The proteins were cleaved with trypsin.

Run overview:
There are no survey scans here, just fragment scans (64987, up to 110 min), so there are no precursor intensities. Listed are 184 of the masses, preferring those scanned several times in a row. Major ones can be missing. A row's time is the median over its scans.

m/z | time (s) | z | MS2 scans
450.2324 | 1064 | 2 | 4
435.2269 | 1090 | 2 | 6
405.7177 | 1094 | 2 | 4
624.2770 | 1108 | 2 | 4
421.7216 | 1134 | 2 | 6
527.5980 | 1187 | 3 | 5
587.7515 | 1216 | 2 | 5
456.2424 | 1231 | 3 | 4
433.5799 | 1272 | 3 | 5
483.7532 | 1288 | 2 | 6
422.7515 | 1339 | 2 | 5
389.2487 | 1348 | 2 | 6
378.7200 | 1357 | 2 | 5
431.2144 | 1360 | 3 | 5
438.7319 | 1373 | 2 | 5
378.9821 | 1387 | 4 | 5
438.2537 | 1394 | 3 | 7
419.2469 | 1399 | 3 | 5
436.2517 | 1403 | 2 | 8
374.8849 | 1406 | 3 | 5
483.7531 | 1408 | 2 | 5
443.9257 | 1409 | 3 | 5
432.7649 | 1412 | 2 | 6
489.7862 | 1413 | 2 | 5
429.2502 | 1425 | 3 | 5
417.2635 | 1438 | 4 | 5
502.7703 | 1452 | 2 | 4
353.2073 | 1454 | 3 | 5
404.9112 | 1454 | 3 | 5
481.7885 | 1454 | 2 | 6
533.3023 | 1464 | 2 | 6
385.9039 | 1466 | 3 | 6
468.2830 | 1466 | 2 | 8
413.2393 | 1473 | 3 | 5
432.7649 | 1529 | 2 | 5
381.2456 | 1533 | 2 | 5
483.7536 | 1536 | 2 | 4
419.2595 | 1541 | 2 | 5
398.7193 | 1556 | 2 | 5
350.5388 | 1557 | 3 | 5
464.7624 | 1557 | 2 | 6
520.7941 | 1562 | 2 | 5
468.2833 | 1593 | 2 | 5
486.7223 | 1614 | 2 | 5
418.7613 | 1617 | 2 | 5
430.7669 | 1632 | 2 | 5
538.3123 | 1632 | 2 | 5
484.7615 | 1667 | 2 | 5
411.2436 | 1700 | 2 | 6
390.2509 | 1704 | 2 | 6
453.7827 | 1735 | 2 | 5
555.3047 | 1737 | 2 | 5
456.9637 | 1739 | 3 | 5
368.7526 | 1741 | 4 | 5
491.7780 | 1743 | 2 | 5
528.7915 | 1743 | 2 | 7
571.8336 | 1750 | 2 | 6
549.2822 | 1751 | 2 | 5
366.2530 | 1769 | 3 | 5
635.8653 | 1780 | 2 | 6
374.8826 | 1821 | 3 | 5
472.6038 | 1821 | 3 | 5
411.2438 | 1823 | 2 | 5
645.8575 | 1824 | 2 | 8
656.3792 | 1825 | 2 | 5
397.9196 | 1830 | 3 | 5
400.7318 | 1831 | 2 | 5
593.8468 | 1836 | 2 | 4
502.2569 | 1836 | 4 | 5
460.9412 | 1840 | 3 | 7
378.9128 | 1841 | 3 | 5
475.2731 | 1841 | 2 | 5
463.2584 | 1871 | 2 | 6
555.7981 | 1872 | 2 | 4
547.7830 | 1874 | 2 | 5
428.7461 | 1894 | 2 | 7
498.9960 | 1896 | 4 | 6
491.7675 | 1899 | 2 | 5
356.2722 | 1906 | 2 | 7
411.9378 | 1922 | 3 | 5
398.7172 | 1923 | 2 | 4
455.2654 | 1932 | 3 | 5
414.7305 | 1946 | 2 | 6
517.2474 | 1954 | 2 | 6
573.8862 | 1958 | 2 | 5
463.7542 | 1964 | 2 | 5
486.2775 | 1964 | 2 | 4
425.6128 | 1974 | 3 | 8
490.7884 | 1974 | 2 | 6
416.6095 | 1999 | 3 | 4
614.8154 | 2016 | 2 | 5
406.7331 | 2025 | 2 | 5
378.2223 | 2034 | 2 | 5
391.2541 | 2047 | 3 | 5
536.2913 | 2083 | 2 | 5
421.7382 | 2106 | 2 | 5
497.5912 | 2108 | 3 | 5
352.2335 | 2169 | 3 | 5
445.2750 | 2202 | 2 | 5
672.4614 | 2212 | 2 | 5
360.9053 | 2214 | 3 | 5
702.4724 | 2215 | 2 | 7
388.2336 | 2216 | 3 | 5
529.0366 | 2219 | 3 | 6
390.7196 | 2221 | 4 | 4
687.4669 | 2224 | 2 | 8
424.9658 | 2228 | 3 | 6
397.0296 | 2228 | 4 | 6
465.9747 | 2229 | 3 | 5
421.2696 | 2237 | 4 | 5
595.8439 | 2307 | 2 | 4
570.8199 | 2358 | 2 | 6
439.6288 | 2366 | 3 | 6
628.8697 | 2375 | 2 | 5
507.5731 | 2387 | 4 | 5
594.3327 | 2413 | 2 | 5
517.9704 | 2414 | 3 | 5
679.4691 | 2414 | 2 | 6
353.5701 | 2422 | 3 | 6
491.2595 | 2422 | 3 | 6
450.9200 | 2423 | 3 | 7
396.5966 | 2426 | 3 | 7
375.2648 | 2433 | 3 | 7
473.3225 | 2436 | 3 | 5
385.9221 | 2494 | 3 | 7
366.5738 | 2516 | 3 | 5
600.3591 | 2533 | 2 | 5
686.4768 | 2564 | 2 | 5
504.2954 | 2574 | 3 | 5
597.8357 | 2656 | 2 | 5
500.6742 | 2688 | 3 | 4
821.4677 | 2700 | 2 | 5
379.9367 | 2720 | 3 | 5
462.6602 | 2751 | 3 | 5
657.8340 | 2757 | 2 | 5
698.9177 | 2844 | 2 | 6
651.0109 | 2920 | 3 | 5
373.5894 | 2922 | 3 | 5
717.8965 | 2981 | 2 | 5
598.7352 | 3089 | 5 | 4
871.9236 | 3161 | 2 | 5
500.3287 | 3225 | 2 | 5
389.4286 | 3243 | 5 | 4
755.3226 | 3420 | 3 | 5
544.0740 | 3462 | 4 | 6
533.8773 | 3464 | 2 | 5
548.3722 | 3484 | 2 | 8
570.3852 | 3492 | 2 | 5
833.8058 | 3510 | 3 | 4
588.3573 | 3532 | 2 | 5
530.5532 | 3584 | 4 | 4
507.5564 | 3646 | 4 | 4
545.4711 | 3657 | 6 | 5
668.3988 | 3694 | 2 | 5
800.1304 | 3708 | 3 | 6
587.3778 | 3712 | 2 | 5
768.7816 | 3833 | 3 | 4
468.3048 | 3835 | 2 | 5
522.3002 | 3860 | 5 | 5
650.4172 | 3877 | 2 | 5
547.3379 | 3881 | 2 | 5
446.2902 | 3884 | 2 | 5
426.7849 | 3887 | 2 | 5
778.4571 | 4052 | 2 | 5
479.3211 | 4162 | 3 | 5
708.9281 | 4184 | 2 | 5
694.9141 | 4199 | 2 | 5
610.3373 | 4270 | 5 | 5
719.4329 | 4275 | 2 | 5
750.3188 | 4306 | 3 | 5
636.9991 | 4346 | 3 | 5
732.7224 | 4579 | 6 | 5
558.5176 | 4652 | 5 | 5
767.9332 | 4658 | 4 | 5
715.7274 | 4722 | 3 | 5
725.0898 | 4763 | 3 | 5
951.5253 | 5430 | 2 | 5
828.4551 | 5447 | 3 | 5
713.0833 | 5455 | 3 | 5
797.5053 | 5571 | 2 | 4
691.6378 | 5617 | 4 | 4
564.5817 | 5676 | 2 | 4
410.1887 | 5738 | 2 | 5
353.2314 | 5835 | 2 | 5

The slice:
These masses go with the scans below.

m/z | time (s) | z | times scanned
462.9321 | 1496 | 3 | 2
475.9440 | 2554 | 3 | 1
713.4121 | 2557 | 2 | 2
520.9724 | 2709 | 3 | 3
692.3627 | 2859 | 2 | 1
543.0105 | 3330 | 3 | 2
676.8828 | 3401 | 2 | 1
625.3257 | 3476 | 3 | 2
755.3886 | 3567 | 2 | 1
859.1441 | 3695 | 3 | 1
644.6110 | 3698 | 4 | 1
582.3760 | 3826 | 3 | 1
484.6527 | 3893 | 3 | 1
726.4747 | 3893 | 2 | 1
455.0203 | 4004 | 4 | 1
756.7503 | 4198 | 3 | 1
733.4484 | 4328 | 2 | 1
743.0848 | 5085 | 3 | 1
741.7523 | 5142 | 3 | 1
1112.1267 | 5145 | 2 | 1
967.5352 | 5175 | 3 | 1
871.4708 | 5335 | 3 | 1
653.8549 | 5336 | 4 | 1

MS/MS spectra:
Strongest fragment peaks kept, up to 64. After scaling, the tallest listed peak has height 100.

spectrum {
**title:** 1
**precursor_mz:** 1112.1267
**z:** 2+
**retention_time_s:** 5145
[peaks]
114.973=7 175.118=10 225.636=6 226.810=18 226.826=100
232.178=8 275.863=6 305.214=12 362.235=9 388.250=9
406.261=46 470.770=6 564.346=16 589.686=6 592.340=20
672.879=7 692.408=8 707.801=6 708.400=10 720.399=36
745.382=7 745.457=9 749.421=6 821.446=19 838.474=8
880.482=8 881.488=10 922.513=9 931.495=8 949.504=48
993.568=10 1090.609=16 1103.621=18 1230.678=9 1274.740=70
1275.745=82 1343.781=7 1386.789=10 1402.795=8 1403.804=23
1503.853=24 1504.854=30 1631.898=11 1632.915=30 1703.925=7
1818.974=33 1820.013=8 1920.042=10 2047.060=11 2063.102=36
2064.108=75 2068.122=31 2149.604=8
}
Sequence: [TMTpro]-TWQTQPALLTASVALYR 0.99
Peaks accounted for: 175.118 y1, 305.214 intact tag, 406.261 b1, 564.346 a2, 592.340 b2, 692.408 a3, 708.400 y6, 720.399 b3, 821.446 b4, 880.482 y8, 931.495 b5-H2O, 949.504 b5, 993.568 y9, 1103.621 precursor-NH3 2+, 1230.678 b8, 1274.740 y12, 1275.745 y12 isotope, 1402.795 y13, 1503.853 y14, 1504.854 y14 isotope, 1631.898 y15

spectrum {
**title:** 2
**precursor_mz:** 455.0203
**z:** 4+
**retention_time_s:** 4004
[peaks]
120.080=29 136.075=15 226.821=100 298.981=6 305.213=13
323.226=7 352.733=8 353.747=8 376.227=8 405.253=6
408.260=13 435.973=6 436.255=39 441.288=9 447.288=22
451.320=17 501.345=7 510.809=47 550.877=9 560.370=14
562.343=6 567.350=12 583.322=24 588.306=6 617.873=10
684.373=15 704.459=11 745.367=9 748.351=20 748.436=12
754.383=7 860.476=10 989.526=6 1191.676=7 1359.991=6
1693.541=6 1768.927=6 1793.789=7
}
Sequence: [TMTpro]-MFTINAEVRK[TMTpro] 0.99
Peaks accounted for: 120.080 immonium F, 305.213 intact tag, 353.747 y3 2+, 408.260 a1, 436.255 b1, 451.320 y1, 510.809 y6 2+, 567.350 y7 2+, 583.322 b2, 617.873 y8 2+, 684.373 b3

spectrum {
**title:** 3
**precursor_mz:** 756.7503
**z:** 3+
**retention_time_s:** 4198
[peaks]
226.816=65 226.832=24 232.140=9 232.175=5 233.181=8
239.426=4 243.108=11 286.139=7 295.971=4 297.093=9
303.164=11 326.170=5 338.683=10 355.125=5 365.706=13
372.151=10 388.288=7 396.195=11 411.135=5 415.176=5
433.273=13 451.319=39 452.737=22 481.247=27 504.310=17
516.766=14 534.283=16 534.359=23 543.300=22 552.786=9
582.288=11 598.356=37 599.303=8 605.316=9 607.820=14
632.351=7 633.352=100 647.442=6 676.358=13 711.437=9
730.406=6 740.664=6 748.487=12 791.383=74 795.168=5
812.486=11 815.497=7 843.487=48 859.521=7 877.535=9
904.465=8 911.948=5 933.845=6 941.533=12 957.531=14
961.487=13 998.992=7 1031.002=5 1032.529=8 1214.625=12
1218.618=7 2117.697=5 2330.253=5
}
Sequence: [TMTpro]-QAEPINQEIETLM[Oxidation]K[TMTpro] 0.99
Peaks accounted for: 372.151 internal-NQE, 433.273 b1, 451.319 y1, 504.310 b2, 534.359 y2-CH4SO, 582.288 internal-PINQE, 598.356 y2, 633.352 b3, 647.442 y3-CH4SO, 711.437 y3, 730.406 b4, 748.487 y4-CH4SO, 812.486 y4, 815.497 a5, 843.487 b5, 877.535 y5-CH4SO, 941.533 y5, 957.531 b6, 1214.625 b8
Likely co-fragmented peptide: [TMTpro]-NDAADLGAAGGM[Oxidation]GGMGGMGGM[Oxidation]M (3+), giving 297.093 y2, 411.135 y4, 534.283 b2, 676.358 b4, 791.383 b5, 904.465 b6, 961.487 b7, 1032.529 b8

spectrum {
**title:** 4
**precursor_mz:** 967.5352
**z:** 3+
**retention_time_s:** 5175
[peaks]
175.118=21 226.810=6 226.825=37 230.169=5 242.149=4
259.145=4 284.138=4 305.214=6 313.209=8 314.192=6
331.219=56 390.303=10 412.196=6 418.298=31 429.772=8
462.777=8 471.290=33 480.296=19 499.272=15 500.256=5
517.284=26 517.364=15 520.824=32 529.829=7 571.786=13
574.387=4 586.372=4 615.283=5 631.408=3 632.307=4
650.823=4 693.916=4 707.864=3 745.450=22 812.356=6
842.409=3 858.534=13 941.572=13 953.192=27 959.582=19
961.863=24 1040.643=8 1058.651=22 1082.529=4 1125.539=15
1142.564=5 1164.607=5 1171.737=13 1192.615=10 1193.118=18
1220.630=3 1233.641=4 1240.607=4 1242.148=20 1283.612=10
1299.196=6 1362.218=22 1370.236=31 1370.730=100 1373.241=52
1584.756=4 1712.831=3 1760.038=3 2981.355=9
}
Sequence: [TMTpro]-IVGGNLTVLQSTLGTPWQVDADRR 0.99
Peaks accounted for: 175.118 y1, 242.149 internal-LQ, 259.145 y4 2+, 284.138 internal-PW, 305.214 intact tag, 313.209 y2-H2O, 314.192 y2-NH3, 331.219 y2, 390.303 a1, 412.196 internal-PWQ, 418.298 b1, 499.272 y4-H2O, 500.256 y4-NH3, 517.284 y4, 517.364 b2, 571.786 y9 2+, 574.387 b3, 615.283 y5-NH3, 631.408 b4, 632.307 y5, 650.823 y11 2+, 745.450 b5, 842.409 y7-NH3, 858.534 b6, 941.572 b7-H2O, 959.582 b7, 961.863 precursor-NH3 3+, 1040.643 b8-H2O, 1058.651 b8, 1125.539 y9-NH3, 1142.564 y9, 1171.737 b9, 1192.615 y22 2+, 1193.118 y22 2+ isotope, 1233.641 y23-NH3 2+, 1242.148 y23 2+, 1283.612 y11-NH3, 1712.831 y15-NH3

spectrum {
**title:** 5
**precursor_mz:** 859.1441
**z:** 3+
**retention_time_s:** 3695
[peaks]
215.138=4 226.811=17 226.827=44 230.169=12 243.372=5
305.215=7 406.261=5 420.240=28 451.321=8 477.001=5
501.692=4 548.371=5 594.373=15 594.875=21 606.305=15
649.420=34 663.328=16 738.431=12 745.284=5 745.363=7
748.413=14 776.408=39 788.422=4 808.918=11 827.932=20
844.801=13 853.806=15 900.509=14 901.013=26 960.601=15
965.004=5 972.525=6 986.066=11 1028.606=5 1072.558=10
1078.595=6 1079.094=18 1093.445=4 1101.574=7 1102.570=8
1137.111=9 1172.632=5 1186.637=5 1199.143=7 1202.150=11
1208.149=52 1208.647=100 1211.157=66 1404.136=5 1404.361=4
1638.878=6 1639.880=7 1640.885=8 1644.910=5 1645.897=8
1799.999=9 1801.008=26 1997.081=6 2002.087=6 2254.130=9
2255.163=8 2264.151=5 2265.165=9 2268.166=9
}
Sequence: [TMTpro]-DGEGLPVEGTEARPTLPTK[TMTpro] 0.98
Peaks accounted for: 305.215 intact tag, 420.240 b1, 451.321 y1, 594.373 y8 2+, 594.875 y8 2+ isotope, 606.305 b3, 649.420 y3, 663.328 b4, 748.413 a5, 776.408 b5, 900.509 y14 2+, 901.013 y14 2+ isotope, 960.601 y6, 972.525 b7, 1078.595 y18 2+, 1101.574 b8, 1102.570 b8 isotope, 1799.999 y14

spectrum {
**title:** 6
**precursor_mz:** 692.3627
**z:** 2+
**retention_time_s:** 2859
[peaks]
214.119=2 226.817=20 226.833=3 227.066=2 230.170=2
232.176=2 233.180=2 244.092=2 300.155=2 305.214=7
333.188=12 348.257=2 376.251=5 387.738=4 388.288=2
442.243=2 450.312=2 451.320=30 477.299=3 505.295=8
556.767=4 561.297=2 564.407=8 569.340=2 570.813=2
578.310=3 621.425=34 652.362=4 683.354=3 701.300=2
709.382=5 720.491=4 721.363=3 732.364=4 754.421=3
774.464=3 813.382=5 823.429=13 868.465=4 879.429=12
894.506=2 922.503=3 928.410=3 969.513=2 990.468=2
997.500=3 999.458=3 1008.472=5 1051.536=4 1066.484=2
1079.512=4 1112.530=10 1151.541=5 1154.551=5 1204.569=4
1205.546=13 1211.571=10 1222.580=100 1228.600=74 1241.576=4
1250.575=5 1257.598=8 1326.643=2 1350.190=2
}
Sequence: [TMTpro]-AEFGNVESAR 0.99
Peaks accounted for: 305.214 intact tag, 333.188 y3, 348.257 a1, 376.251 b1, 477.299 a2, 505.295 b2, 561.297 y5, 652.362 b3, 683.354 precursor-H2O 2+, 709.382 b4, 732.364 y7, 823.429 b5, 879.429 y8, 894.506 a6, 922.503 b6, 990.468 y9-H2O, 1008.472 y9, 1051.536 b7

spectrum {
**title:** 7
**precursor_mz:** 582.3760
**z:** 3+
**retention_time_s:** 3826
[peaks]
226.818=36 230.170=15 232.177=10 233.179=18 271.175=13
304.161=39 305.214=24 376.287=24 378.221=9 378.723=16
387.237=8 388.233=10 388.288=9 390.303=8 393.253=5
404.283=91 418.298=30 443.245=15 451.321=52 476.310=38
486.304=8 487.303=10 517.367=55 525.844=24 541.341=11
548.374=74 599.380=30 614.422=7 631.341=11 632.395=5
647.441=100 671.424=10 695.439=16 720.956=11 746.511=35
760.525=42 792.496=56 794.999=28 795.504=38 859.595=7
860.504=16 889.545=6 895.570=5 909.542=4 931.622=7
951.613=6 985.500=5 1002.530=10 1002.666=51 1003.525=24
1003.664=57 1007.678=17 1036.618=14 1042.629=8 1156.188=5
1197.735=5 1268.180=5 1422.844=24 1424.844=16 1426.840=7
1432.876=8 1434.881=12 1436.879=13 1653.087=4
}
Sequence: [TMTpro]-VK[TMTpro]DVFPK[TMTpro] 0.99
Peaks accounted for: 305.214 intact tag, 376.287 a1, 404.283 b1, 451.321 y1, 476.310 b3 2+, 525.844 b4 2+, 548.374 y2, 599.380 b5 2+, 671.424 y6 2+, 695.439 y3, 909.542 y5, 951.613 b3

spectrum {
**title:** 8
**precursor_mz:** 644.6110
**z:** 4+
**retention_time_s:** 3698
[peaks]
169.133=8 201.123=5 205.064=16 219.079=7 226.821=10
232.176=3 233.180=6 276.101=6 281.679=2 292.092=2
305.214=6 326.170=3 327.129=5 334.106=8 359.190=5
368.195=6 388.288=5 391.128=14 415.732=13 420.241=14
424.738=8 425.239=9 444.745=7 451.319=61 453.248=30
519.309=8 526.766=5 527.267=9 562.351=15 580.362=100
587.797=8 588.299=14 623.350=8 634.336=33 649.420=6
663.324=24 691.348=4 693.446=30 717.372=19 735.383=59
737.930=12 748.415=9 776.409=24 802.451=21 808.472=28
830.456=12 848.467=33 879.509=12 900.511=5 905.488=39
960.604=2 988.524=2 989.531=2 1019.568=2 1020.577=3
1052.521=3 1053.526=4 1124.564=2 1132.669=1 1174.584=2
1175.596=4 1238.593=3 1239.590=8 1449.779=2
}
Same neutral mass as scan 5, in a different charge state and at about the same time. Recurring here: that scan's b1, b4, b5, y1, y3, y6 and y14 2+.
Sequence: [TMTpro]-DGEGLPVEGTEARPTLPTK[TMTpro] 0.90
Peaks accounted for: 305.214 intact tag, 326.170 internal-PVE, 420.241 b1, 451.319 y1, 588.299 b3-H2O, 649.420 y3, 663.324 b4, 737.930 y11 2+, 748.415 a5, 776.409 b5, 802.451 y12 2+, 900.511 y14 2+, 960.604 y6
Likely co-fragmented peptide: [TMTpro]-DVDTLGM[Oxidation]ADIEK[TMTpro] (3+), giving 519.309 b2, 580.362 y2, 634.336 b3, 693.446 y3, 735.383 b4, 808.472 y4, 848.467 b5, 879.509 y5, 905.488 b6, 1052.521 b7, 1238.593 b9

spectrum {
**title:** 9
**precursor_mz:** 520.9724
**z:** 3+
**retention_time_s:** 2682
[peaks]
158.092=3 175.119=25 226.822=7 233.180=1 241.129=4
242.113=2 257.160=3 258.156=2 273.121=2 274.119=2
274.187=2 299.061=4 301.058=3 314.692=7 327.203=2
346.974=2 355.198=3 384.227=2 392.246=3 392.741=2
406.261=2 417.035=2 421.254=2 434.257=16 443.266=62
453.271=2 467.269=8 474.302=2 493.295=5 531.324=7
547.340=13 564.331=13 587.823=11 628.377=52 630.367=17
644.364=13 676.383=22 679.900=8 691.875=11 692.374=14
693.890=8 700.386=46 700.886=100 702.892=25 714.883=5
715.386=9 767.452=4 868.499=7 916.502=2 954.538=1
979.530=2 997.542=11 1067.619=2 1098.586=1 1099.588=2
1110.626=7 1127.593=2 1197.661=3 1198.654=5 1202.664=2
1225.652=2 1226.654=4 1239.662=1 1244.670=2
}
Sequence: [TMTpro]-EIETRPGSIVR 0.99
Peaks accounted for: 158.092 y1-NH3, 175.119 y1, 242.113 internal-PGS, 257.160 y2-NH3, 258.156 internal-TR, 274.187 y2, 314.692 y6 2+, 355.198 internal-PGSI, 384.227 y7-NH3 2+, 392.741 y7 2+, 406.261 a1, 434.257 b1, 443.266 y8 2+, 467.269 b5 2+, 474.302 y4, 531.324 y5, 547.340 b2, 564.331 y10 2+, 587.823 b8 2+, 628.377 y6, 644.364 b9 2+, 676.383 b3, 767.452 y7-NH3, 868.499 y8-NH3, 916.502 b5-NH3, 997.542 y9-NH3, 1110.626 y10-NH3

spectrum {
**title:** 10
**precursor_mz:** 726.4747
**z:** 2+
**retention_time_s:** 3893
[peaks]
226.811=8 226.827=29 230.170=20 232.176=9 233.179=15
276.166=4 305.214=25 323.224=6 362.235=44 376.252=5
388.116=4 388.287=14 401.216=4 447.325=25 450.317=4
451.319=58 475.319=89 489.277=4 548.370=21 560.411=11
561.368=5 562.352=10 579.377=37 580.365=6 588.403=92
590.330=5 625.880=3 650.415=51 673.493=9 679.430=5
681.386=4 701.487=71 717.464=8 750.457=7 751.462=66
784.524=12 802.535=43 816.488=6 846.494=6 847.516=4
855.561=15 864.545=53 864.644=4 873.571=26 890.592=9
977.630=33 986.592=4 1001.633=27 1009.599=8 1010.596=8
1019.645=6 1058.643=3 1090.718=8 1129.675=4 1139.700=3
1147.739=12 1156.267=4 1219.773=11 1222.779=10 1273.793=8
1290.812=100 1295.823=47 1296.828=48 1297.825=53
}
Sequence: [TMTpro]-GIILTAQK[TMTpro] 0.99
Peaks accounted for: 305.214 intact tag, 362.235 b1, 447.325 a2, 451.319 y1, 475.319 b2, 560.411 a3, 561.368 y2-H2O, 562.352 y2-NH3, 579.377 y2, 588.403 b3, 650.415 y3, 673.493 a4, 701.487 b4, 717.464 precursor-H2O 2+, 751.462 y4, 784.524 b5-H2O, 802.535 b5, 847.516 y5-NH3, 855.561 b6-H2O, 864.545 y5, 873.571 b6, 977.630 y6, 1001.633 b7, 1090.718 y7

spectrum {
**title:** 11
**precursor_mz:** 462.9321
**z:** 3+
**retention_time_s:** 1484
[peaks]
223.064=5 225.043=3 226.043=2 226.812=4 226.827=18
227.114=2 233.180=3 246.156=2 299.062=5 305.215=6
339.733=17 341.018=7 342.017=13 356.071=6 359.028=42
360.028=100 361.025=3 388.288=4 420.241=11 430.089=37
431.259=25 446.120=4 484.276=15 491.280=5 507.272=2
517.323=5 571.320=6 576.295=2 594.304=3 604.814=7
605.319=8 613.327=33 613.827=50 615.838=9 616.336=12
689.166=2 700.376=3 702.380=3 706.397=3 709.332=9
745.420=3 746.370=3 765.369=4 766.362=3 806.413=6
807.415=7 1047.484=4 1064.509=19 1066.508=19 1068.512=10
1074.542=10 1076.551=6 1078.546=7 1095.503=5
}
Sequence: [TMTpro]-DSSDK[TMTpro]AR 0.90
Peaks accounted for: 246.156 y2, 305.215 intact tag, 339.733 y3 2+, 420.241 b1, 484.276 y6 2+, 507.272 b2, 571.320 b5 2+, 576.295 b3-H2O, 594.304 b3, 709.332 b4

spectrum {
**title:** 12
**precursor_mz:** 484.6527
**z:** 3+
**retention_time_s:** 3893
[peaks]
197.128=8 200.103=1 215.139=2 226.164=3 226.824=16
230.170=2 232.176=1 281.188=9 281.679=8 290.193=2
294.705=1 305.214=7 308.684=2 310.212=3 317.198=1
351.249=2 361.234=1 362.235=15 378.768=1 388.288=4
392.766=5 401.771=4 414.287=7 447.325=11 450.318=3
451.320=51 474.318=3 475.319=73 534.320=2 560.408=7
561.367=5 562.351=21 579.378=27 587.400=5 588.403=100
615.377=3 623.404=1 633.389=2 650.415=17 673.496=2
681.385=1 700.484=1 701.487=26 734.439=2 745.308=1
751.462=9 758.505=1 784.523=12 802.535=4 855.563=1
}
The same neutral mass as scan 10, in a different charge state and at about the same time. The peaks in common include that scan's b2, b3, b4, b5, y1, y2, y3 and y4.
Sequence: [TMTpro]-GIILTAQK[TMTpro] 0.99
Peaks accounted for: 197.128 internal-LT-H2O, 200.103 internal-AQ, 215.139 internal-LT, 226.164 y1 2+, 281.679 y2-NH3 2+, 290.193 y2 2+, 305.214 intact tag, 317.198 y3-NH3 2+, 362.235 b1, 447.325 a2, 451.320 y1, 475.319 b2, 560.408 a3, 561.367 y2-H2O, 562.351 y2-NH3, 579.378 y2, 588.403 b3, 633.389 y3-NH3, 650.415 y3, 673.496 a4, 701.487 b4, 734.439 y4-NH3, 751.462 y4, 784.523 b5-H2O, 802.535 b5, 855.563 b6-H2O

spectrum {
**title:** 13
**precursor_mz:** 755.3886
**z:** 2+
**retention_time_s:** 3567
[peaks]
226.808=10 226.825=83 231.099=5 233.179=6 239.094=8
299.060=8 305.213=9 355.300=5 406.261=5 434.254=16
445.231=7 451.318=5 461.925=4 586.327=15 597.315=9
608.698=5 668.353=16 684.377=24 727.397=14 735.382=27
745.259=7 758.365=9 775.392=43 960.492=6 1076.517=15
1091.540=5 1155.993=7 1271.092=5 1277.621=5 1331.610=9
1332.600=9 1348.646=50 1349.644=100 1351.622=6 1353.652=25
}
Sequence: [TMTpro]-ETAEPGAMLMR 0.80; or none of these 0.20
Peaks accounted for: 305.213 intact tag, 406.261 a1, 434.254 b1, 735.382 b4, 758.365 y7-NH3, 775.392 y7, 960.492 b7, 1076.517 y10, 1091.540 b8

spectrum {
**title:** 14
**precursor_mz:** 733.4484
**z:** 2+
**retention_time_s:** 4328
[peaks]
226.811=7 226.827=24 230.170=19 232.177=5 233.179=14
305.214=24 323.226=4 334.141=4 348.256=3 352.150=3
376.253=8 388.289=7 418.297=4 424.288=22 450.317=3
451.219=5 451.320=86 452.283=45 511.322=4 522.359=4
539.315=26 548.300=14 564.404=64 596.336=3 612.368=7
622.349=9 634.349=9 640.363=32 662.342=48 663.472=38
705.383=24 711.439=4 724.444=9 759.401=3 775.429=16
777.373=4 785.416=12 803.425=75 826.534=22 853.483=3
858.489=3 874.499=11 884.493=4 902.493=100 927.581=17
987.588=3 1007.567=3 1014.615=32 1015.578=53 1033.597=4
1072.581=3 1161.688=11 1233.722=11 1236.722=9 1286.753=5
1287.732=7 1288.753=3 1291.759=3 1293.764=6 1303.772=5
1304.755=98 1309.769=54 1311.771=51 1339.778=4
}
Sequence: [TMTpro]-FSTYVIK[TMTpro] 0.99
Peaks accounted for: 305.214 intact tag, 334.141 internal-STY-H2O, 352.150 internal-STY, 424.288 a1, 451.219 internal-STYV, 451.320 y1, 452.283 b1, 511.322 a2, 539.315 b2, 564.404 y2, 612.368 a3, 622.349 b3-H2O, 640.363 b3, 663.472 y3, 724.444 precursor-H2O 2+, 775.429 a4, 785.416 b4-H2O, 803.425 b4, 826.534 y4, 874.499 a5, 902.493 b5, 927.581 y5, 987.588 a6, 1014.615 y6, 1015.578 b6

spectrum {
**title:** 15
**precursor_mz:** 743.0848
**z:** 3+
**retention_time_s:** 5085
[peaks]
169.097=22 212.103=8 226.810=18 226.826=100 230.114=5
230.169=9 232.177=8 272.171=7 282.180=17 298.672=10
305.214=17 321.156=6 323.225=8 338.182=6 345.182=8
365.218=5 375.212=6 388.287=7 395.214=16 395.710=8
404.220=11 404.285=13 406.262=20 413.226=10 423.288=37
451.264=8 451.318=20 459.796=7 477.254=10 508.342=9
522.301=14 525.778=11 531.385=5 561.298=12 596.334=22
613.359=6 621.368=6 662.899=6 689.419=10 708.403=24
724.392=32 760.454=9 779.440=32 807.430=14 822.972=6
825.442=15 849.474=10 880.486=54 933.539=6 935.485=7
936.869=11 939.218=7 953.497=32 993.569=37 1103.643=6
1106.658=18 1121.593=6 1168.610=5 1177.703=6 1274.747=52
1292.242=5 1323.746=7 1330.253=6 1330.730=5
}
Compared with scan 1, the neutral mass is about 3.99 Da heavier. The peaks in common include that scan's b1, y6, y8, y9 and y12. Moved by the same mass: that scan's b2 to 596.334, b3 to 724.392, b4 to 825.442, b5 to 953.497.
Sequence: [TMTpro]-TW[Trp->Kynurenin]QTQPALLTASVALYR 0.90
Peaks accounted for: 169.097 internal-PA, 212.103 internal-QT-H2O, 230.114 internal-QT, 282.180 internal-PAL, 305.214 intact tag, 321.156 y2-NH3, 338.182 y2, 406.262 b1, 451.264 y3, 522.301 y4, 596.334 b2, 621.368 y5, 708.403 y6, 724.392 b3, 779.440 y7, 807.430 b4-H2O, 825.442 b4, 880.486 y8, 935.485 b5-H2O, 953.497 b5, 993.569 y9, 1106.658 y10, 1121.593 b7, 1177.703 y11, 1274.747 y12, 1330.730 b9-NH3

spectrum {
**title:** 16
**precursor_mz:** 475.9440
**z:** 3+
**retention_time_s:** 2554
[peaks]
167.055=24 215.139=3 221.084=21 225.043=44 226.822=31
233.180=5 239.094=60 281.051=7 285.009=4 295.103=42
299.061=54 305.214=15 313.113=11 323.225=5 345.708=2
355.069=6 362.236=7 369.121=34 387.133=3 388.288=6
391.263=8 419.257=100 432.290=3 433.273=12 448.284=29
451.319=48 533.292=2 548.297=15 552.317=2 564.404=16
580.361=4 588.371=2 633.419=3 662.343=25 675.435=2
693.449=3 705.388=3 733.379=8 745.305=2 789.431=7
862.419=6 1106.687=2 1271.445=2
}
Sequence: [TMTpro]-GADNAEIK[TMTpro] 0.99
Peaks accounted for: 305.214 intact tag, 362.236 b1, 433.273 b2, 451.319 y1, 548.297 b3, 564.404 y2, 662.343 b4, 675.435 y3-H2O, 693.449 y3, 705.388 a5, 733.379 b5, 862.419 b6

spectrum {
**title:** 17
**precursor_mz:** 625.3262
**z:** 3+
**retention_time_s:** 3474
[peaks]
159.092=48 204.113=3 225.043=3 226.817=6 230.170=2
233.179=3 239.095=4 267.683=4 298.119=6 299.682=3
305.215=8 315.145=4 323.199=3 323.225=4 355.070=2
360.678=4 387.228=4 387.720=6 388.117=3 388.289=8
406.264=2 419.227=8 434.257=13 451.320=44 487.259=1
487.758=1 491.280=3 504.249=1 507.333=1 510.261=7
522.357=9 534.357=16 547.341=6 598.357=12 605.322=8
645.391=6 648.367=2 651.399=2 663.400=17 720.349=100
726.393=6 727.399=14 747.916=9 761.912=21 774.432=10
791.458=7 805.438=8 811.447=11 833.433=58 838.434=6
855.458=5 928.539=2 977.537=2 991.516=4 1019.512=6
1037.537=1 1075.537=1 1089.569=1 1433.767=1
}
Sequence: [TMTpro]-EGNDLWQEM[Oxidation]K[TMTpro] 0.99
Peaks accounted for: 159.092 immonium W, 267.683 y2-CH4SO 2+, 299.682 y2 2+, 305.215 intact tag, 315.145 internal-WQ, 406.264 a1, 419.227 y4-H2O 2+, 434.257 b1, 451.320 y1, 491.280 b2, 534.357 y2-CH4SO, 598.357 y2, 605.322 b3, 663.400 y3-CH4SO, 720.349 b4, 727.399 y3, 791.458 y4-CH4SO, 805.438 a5, 833.433 b5, 838.434 y4-NH3, 855.458 y4, 977.537 y5-CH4SO, 991.516 a6, 1019.512 b6

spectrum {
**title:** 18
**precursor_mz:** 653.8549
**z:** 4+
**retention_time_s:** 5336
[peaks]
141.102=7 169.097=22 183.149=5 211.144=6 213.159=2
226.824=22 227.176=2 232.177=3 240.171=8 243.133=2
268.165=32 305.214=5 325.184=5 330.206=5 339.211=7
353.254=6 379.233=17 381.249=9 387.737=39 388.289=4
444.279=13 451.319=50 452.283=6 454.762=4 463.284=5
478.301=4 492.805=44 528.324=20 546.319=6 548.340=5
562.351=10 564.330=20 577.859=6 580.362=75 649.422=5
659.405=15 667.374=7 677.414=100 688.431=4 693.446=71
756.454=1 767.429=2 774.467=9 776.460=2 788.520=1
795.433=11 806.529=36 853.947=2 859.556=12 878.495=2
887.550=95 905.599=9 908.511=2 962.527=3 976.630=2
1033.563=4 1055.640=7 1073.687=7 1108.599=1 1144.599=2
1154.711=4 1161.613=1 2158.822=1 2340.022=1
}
Sequence: [TMTpro]-FSQQIAELMVQAADSTK[TMTpro]H 0.90
Peaks accounted for: 305.214 intact tag, 452.283 b1, 667.374 b3, 776.460 y4, 795.433 b4, 908.511 b5, 962.527 y6, 1033.563 y7, 1108.599 b7, 1144.599 y8-NH3, 1161.613 y8
Likely co-fragmented peptide: [TMTpro]-SATLPLPAVILEK[TMTpro] (3+), giving 451.319 y1, 463.284 b2, 564.330 b3, 580.362 y2, 677.414 b4, 693.446 y3, 774.467 b5, 806.529 y4, 887.550 b6, 905.599 y5, 1055.640 b8, 1073.687 y7, 1154.711 b9

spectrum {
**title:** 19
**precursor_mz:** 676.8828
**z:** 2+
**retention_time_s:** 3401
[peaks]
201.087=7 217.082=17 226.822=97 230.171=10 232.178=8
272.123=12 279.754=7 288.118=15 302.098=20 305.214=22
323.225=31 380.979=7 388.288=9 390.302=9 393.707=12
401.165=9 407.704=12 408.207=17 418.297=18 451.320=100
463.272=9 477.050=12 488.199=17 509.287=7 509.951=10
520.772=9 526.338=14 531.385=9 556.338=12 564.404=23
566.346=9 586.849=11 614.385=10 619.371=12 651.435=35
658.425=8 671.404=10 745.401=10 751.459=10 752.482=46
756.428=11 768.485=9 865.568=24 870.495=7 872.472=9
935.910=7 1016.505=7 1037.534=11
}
Sequence: TDAEALTSLK[TMTpro] 0.99
Peaks accounted for: 217.082 b2, 272.123 internal-AEA, 288.118 b3, 305.214 intact tag, 451.320 y1, 488.199 b5, 564.404 y2, 651.435 y3, 752.482 y4, 865.568 y5

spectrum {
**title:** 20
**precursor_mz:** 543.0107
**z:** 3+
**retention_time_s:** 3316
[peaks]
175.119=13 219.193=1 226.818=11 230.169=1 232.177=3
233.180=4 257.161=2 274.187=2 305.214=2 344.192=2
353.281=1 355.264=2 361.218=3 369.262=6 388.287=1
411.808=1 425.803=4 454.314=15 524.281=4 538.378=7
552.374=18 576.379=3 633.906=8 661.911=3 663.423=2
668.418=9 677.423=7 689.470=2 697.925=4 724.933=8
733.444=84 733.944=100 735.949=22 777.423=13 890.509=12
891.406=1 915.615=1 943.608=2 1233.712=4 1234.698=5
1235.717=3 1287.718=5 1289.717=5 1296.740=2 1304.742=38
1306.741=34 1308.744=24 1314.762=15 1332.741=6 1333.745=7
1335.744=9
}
Sequence: [TMTpro]-K[TMTpro]LGPVYSVR 0.99
Peaks accounted for: 175.119 y1, 257.161 y2-NH3, 274.187 y2, 305.214 intact tag, 344.192 y3-NH3, 361.218 y3, 369.262 b1 2+, 425.803 b2 2+, 454.314 b3 2+, 524.281 y4, 552.374 b5 2+, 633.906 b6 2+, 668.418 b7-H2O 2+, 677.423 b7 2+, 777.423 y7, 890.509 y8

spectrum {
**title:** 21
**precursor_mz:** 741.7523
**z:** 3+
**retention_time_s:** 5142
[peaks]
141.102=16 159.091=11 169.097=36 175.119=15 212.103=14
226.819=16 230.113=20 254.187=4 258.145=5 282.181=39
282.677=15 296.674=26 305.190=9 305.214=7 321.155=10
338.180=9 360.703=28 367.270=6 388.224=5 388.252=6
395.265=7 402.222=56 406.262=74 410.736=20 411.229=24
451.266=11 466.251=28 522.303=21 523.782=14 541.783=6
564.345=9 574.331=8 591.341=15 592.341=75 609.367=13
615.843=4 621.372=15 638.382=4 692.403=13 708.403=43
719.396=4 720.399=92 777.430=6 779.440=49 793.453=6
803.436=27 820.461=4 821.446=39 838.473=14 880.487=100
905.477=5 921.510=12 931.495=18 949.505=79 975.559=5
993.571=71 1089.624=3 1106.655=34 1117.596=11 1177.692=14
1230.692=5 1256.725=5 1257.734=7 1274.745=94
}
The same neutral mass as scan 1, in a different charge state and at about the same time. Recurring here: scan 1's b3, b4, b5, y1, y6, y8, y9 and y12.
Sequence: [TMTpro]-TWQTQPALLTASVALYR 0.99
Peaks accounted for: 141.102 internal-PA-CO, 159.091 immonium W, 169.097 internal-PA, 175.119 y1, 212.103 internal-QT-H2O, 230.113 internal-QT, 258.145 internal-ASV, 282.181 internal-PAL, 305.214 intact tag, 321.155 y2-NH3, 338.180 y2, 395.265 internal-PALL, 406.262 b1, 451.266 y3, 522.303 y4, 564.345 a2, 574.331 b2-H2O, 592.341 b2, 621.372 y5, 692.403 a3, 708.403 y6, 720.399 b3, 779.440 y7, 793.453 a4, 803.436 b4-H2O, 821.446 b4, 880.487 y8, 921.510 a5, 931.495 b5-H2O, 949.505 b5, 975.559 y9-H2O, 993.571 y9, 1089.624 y10-NH3, 1106.655 y10, 1117.596 b7, 1177.692 y11, 1256.725 y12-H2O, 1257.734 y12-H2O isotope, 1274.745 y12

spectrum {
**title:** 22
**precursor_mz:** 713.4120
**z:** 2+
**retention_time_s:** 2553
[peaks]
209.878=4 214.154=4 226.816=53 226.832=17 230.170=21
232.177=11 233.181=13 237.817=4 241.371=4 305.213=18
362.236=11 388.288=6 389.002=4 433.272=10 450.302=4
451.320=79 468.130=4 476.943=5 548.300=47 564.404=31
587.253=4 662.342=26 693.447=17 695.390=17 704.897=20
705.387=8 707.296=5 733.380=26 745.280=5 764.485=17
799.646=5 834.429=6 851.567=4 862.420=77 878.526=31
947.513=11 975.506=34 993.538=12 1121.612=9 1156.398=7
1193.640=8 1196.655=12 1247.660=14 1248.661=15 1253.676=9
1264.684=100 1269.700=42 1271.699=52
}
The same neutral mass as scan 16, at another charge and at about the same time. The peaks in common include that scan's b2, b3, b4, b5, b6, y1, y2 and y3.
Sequence: [TMTpro]-GADNAEIK[TMTpro] 0.99
Peaks accounted for: 305.213 intact tag, 362.236 b1, 433.272 b2, 451.320 y1, 548.300 b3, 564.404 y2, 662.342 b4, 693.447 y3, 704.897 precursor-NH3 2+, 705.387 a5, 733.380 b5, 764.485 y4, 834.429 a6, 862.420 b6, 878.526 y5, 947.513 a7, 975.506 b7

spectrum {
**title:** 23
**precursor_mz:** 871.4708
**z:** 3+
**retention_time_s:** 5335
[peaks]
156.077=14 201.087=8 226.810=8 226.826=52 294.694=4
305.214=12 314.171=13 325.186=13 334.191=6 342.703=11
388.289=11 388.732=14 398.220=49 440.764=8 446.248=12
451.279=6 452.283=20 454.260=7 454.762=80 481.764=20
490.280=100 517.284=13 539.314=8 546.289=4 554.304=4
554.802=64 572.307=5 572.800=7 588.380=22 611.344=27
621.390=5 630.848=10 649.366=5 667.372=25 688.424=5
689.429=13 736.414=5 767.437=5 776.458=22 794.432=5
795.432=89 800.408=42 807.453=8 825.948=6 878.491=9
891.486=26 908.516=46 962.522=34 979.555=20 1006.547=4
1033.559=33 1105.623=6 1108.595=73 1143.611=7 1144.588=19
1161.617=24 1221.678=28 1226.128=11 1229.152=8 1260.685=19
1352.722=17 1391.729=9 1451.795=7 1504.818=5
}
The same neutral mass as scan 18, at another charge and at about the same time. Shared peaks include that scan's b3, b4, b5, b7, y4, y6, y7 and y8.
Sequence: [TMTpro]-FSQQIAELMVQAADSTK[TMTpro]H 0.99
Peaks accounted for: 156.077 y1, 201.087 internal-AE, 294.694 y2 2+, 305.214 intact tag, 314.171 internal-IAE, 388.732 y4 2+, 446.248 y5 2+, 452.283 b1, 481.764 y6 2+, 517.284 y7 2+, 539.314 b2, 572.307 y8-H2O 2+, 572.800 y8-NH3 2+, 588.380 y2, 621.390 internal-STK[TMTpro], 630.848 y9 2+, 649.366 b3-H2O, 667.372 b3, 689.429 y3, 736.414 internal-DSTK[TMTpro], 767.437 a4, 776.458 y4, 795.432 b4, 891.486 y5, 908.516 b5, 962.522 y6, 979.555 b6, 1033.559 y7, 1108.595 b7, 1143.611 y8-H2O, 1144.588 y8-NH3, 1161.617 y8, 1221.678 b8, 1260.685 y9, 1352.722 b9, 1391.729 y10, 1451.795 b10, 1504.818 y11

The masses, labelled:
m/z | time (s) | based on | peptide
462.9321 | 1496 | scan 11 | [TMTpro]-DSSDK[TMTpro]AR
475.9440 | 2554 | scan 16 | [TMTpro]-GADNAEIK[TMTpro]
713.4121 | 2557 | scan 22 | [TMTpro]-GADNAEIK[TMTpro]
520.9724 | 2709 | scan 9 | [TMTpro]-EIETRPGSIVR
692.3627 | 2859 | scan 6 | [TMTpro]-AEFGNVESAR
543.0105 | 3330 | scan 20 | [TMTpro]-K[TMTpro]LGPVYSVR
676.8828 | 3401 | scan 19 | TDAEALTSLK[TMTpro]
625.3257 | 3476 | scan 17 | [TMTpro]-EGNDLWQEM[Oxidation]K[TMTpro]
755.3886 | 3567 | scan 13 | [TMTpro]-ETAEPGAMLMR (uncertain)
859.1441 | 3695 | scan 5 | [TMTpro]-DGEGLPVEGTEARPTLPTK[TMTpro]
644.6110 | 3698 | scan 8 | [TMTpro]-DGEGLPVEGTEARPTLPTK[TMTpro]
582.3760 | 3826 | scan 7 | [TMTpro]-VK[TMTpro]DVFPK[TMTpro]
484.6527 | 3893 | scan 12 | [TMTpro]-GIILTAQK[TMTpro]
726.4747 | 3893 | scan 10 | [TMTpro]-GIILTAQK[TMTpro]
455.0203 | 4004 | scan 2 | [TMTpro]-MFTINAEVRK[TMTpro]
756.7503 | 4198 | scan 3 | [TMTpro]-QAEPINQEIETLM[Oxidation]K[TMTpro]
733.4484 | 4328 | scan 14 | [TMTpro]-FSTYVIK[TMTpro]
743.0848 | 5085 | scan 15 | [TMTpro]-TW[Trp->Kynurenin]QTQPALLTASVALYR
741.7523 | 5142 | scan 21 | [TMTpro]-TWQTQPALLTASVALYR
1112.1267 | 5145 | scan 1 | [TMTpro]-TWQTQPALLTASVALYR
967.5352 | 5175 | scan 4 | [TMTpro]-IVGGNLTVLQSTLGTPWQVDADRR
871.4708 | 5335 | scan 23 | [TMTpro]-FSQQIAELMVQAADSTK[TMTpro]H
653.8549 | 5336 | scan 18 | [TMTpro]-FSQQIAELMVQAADSTK[TMTpro]H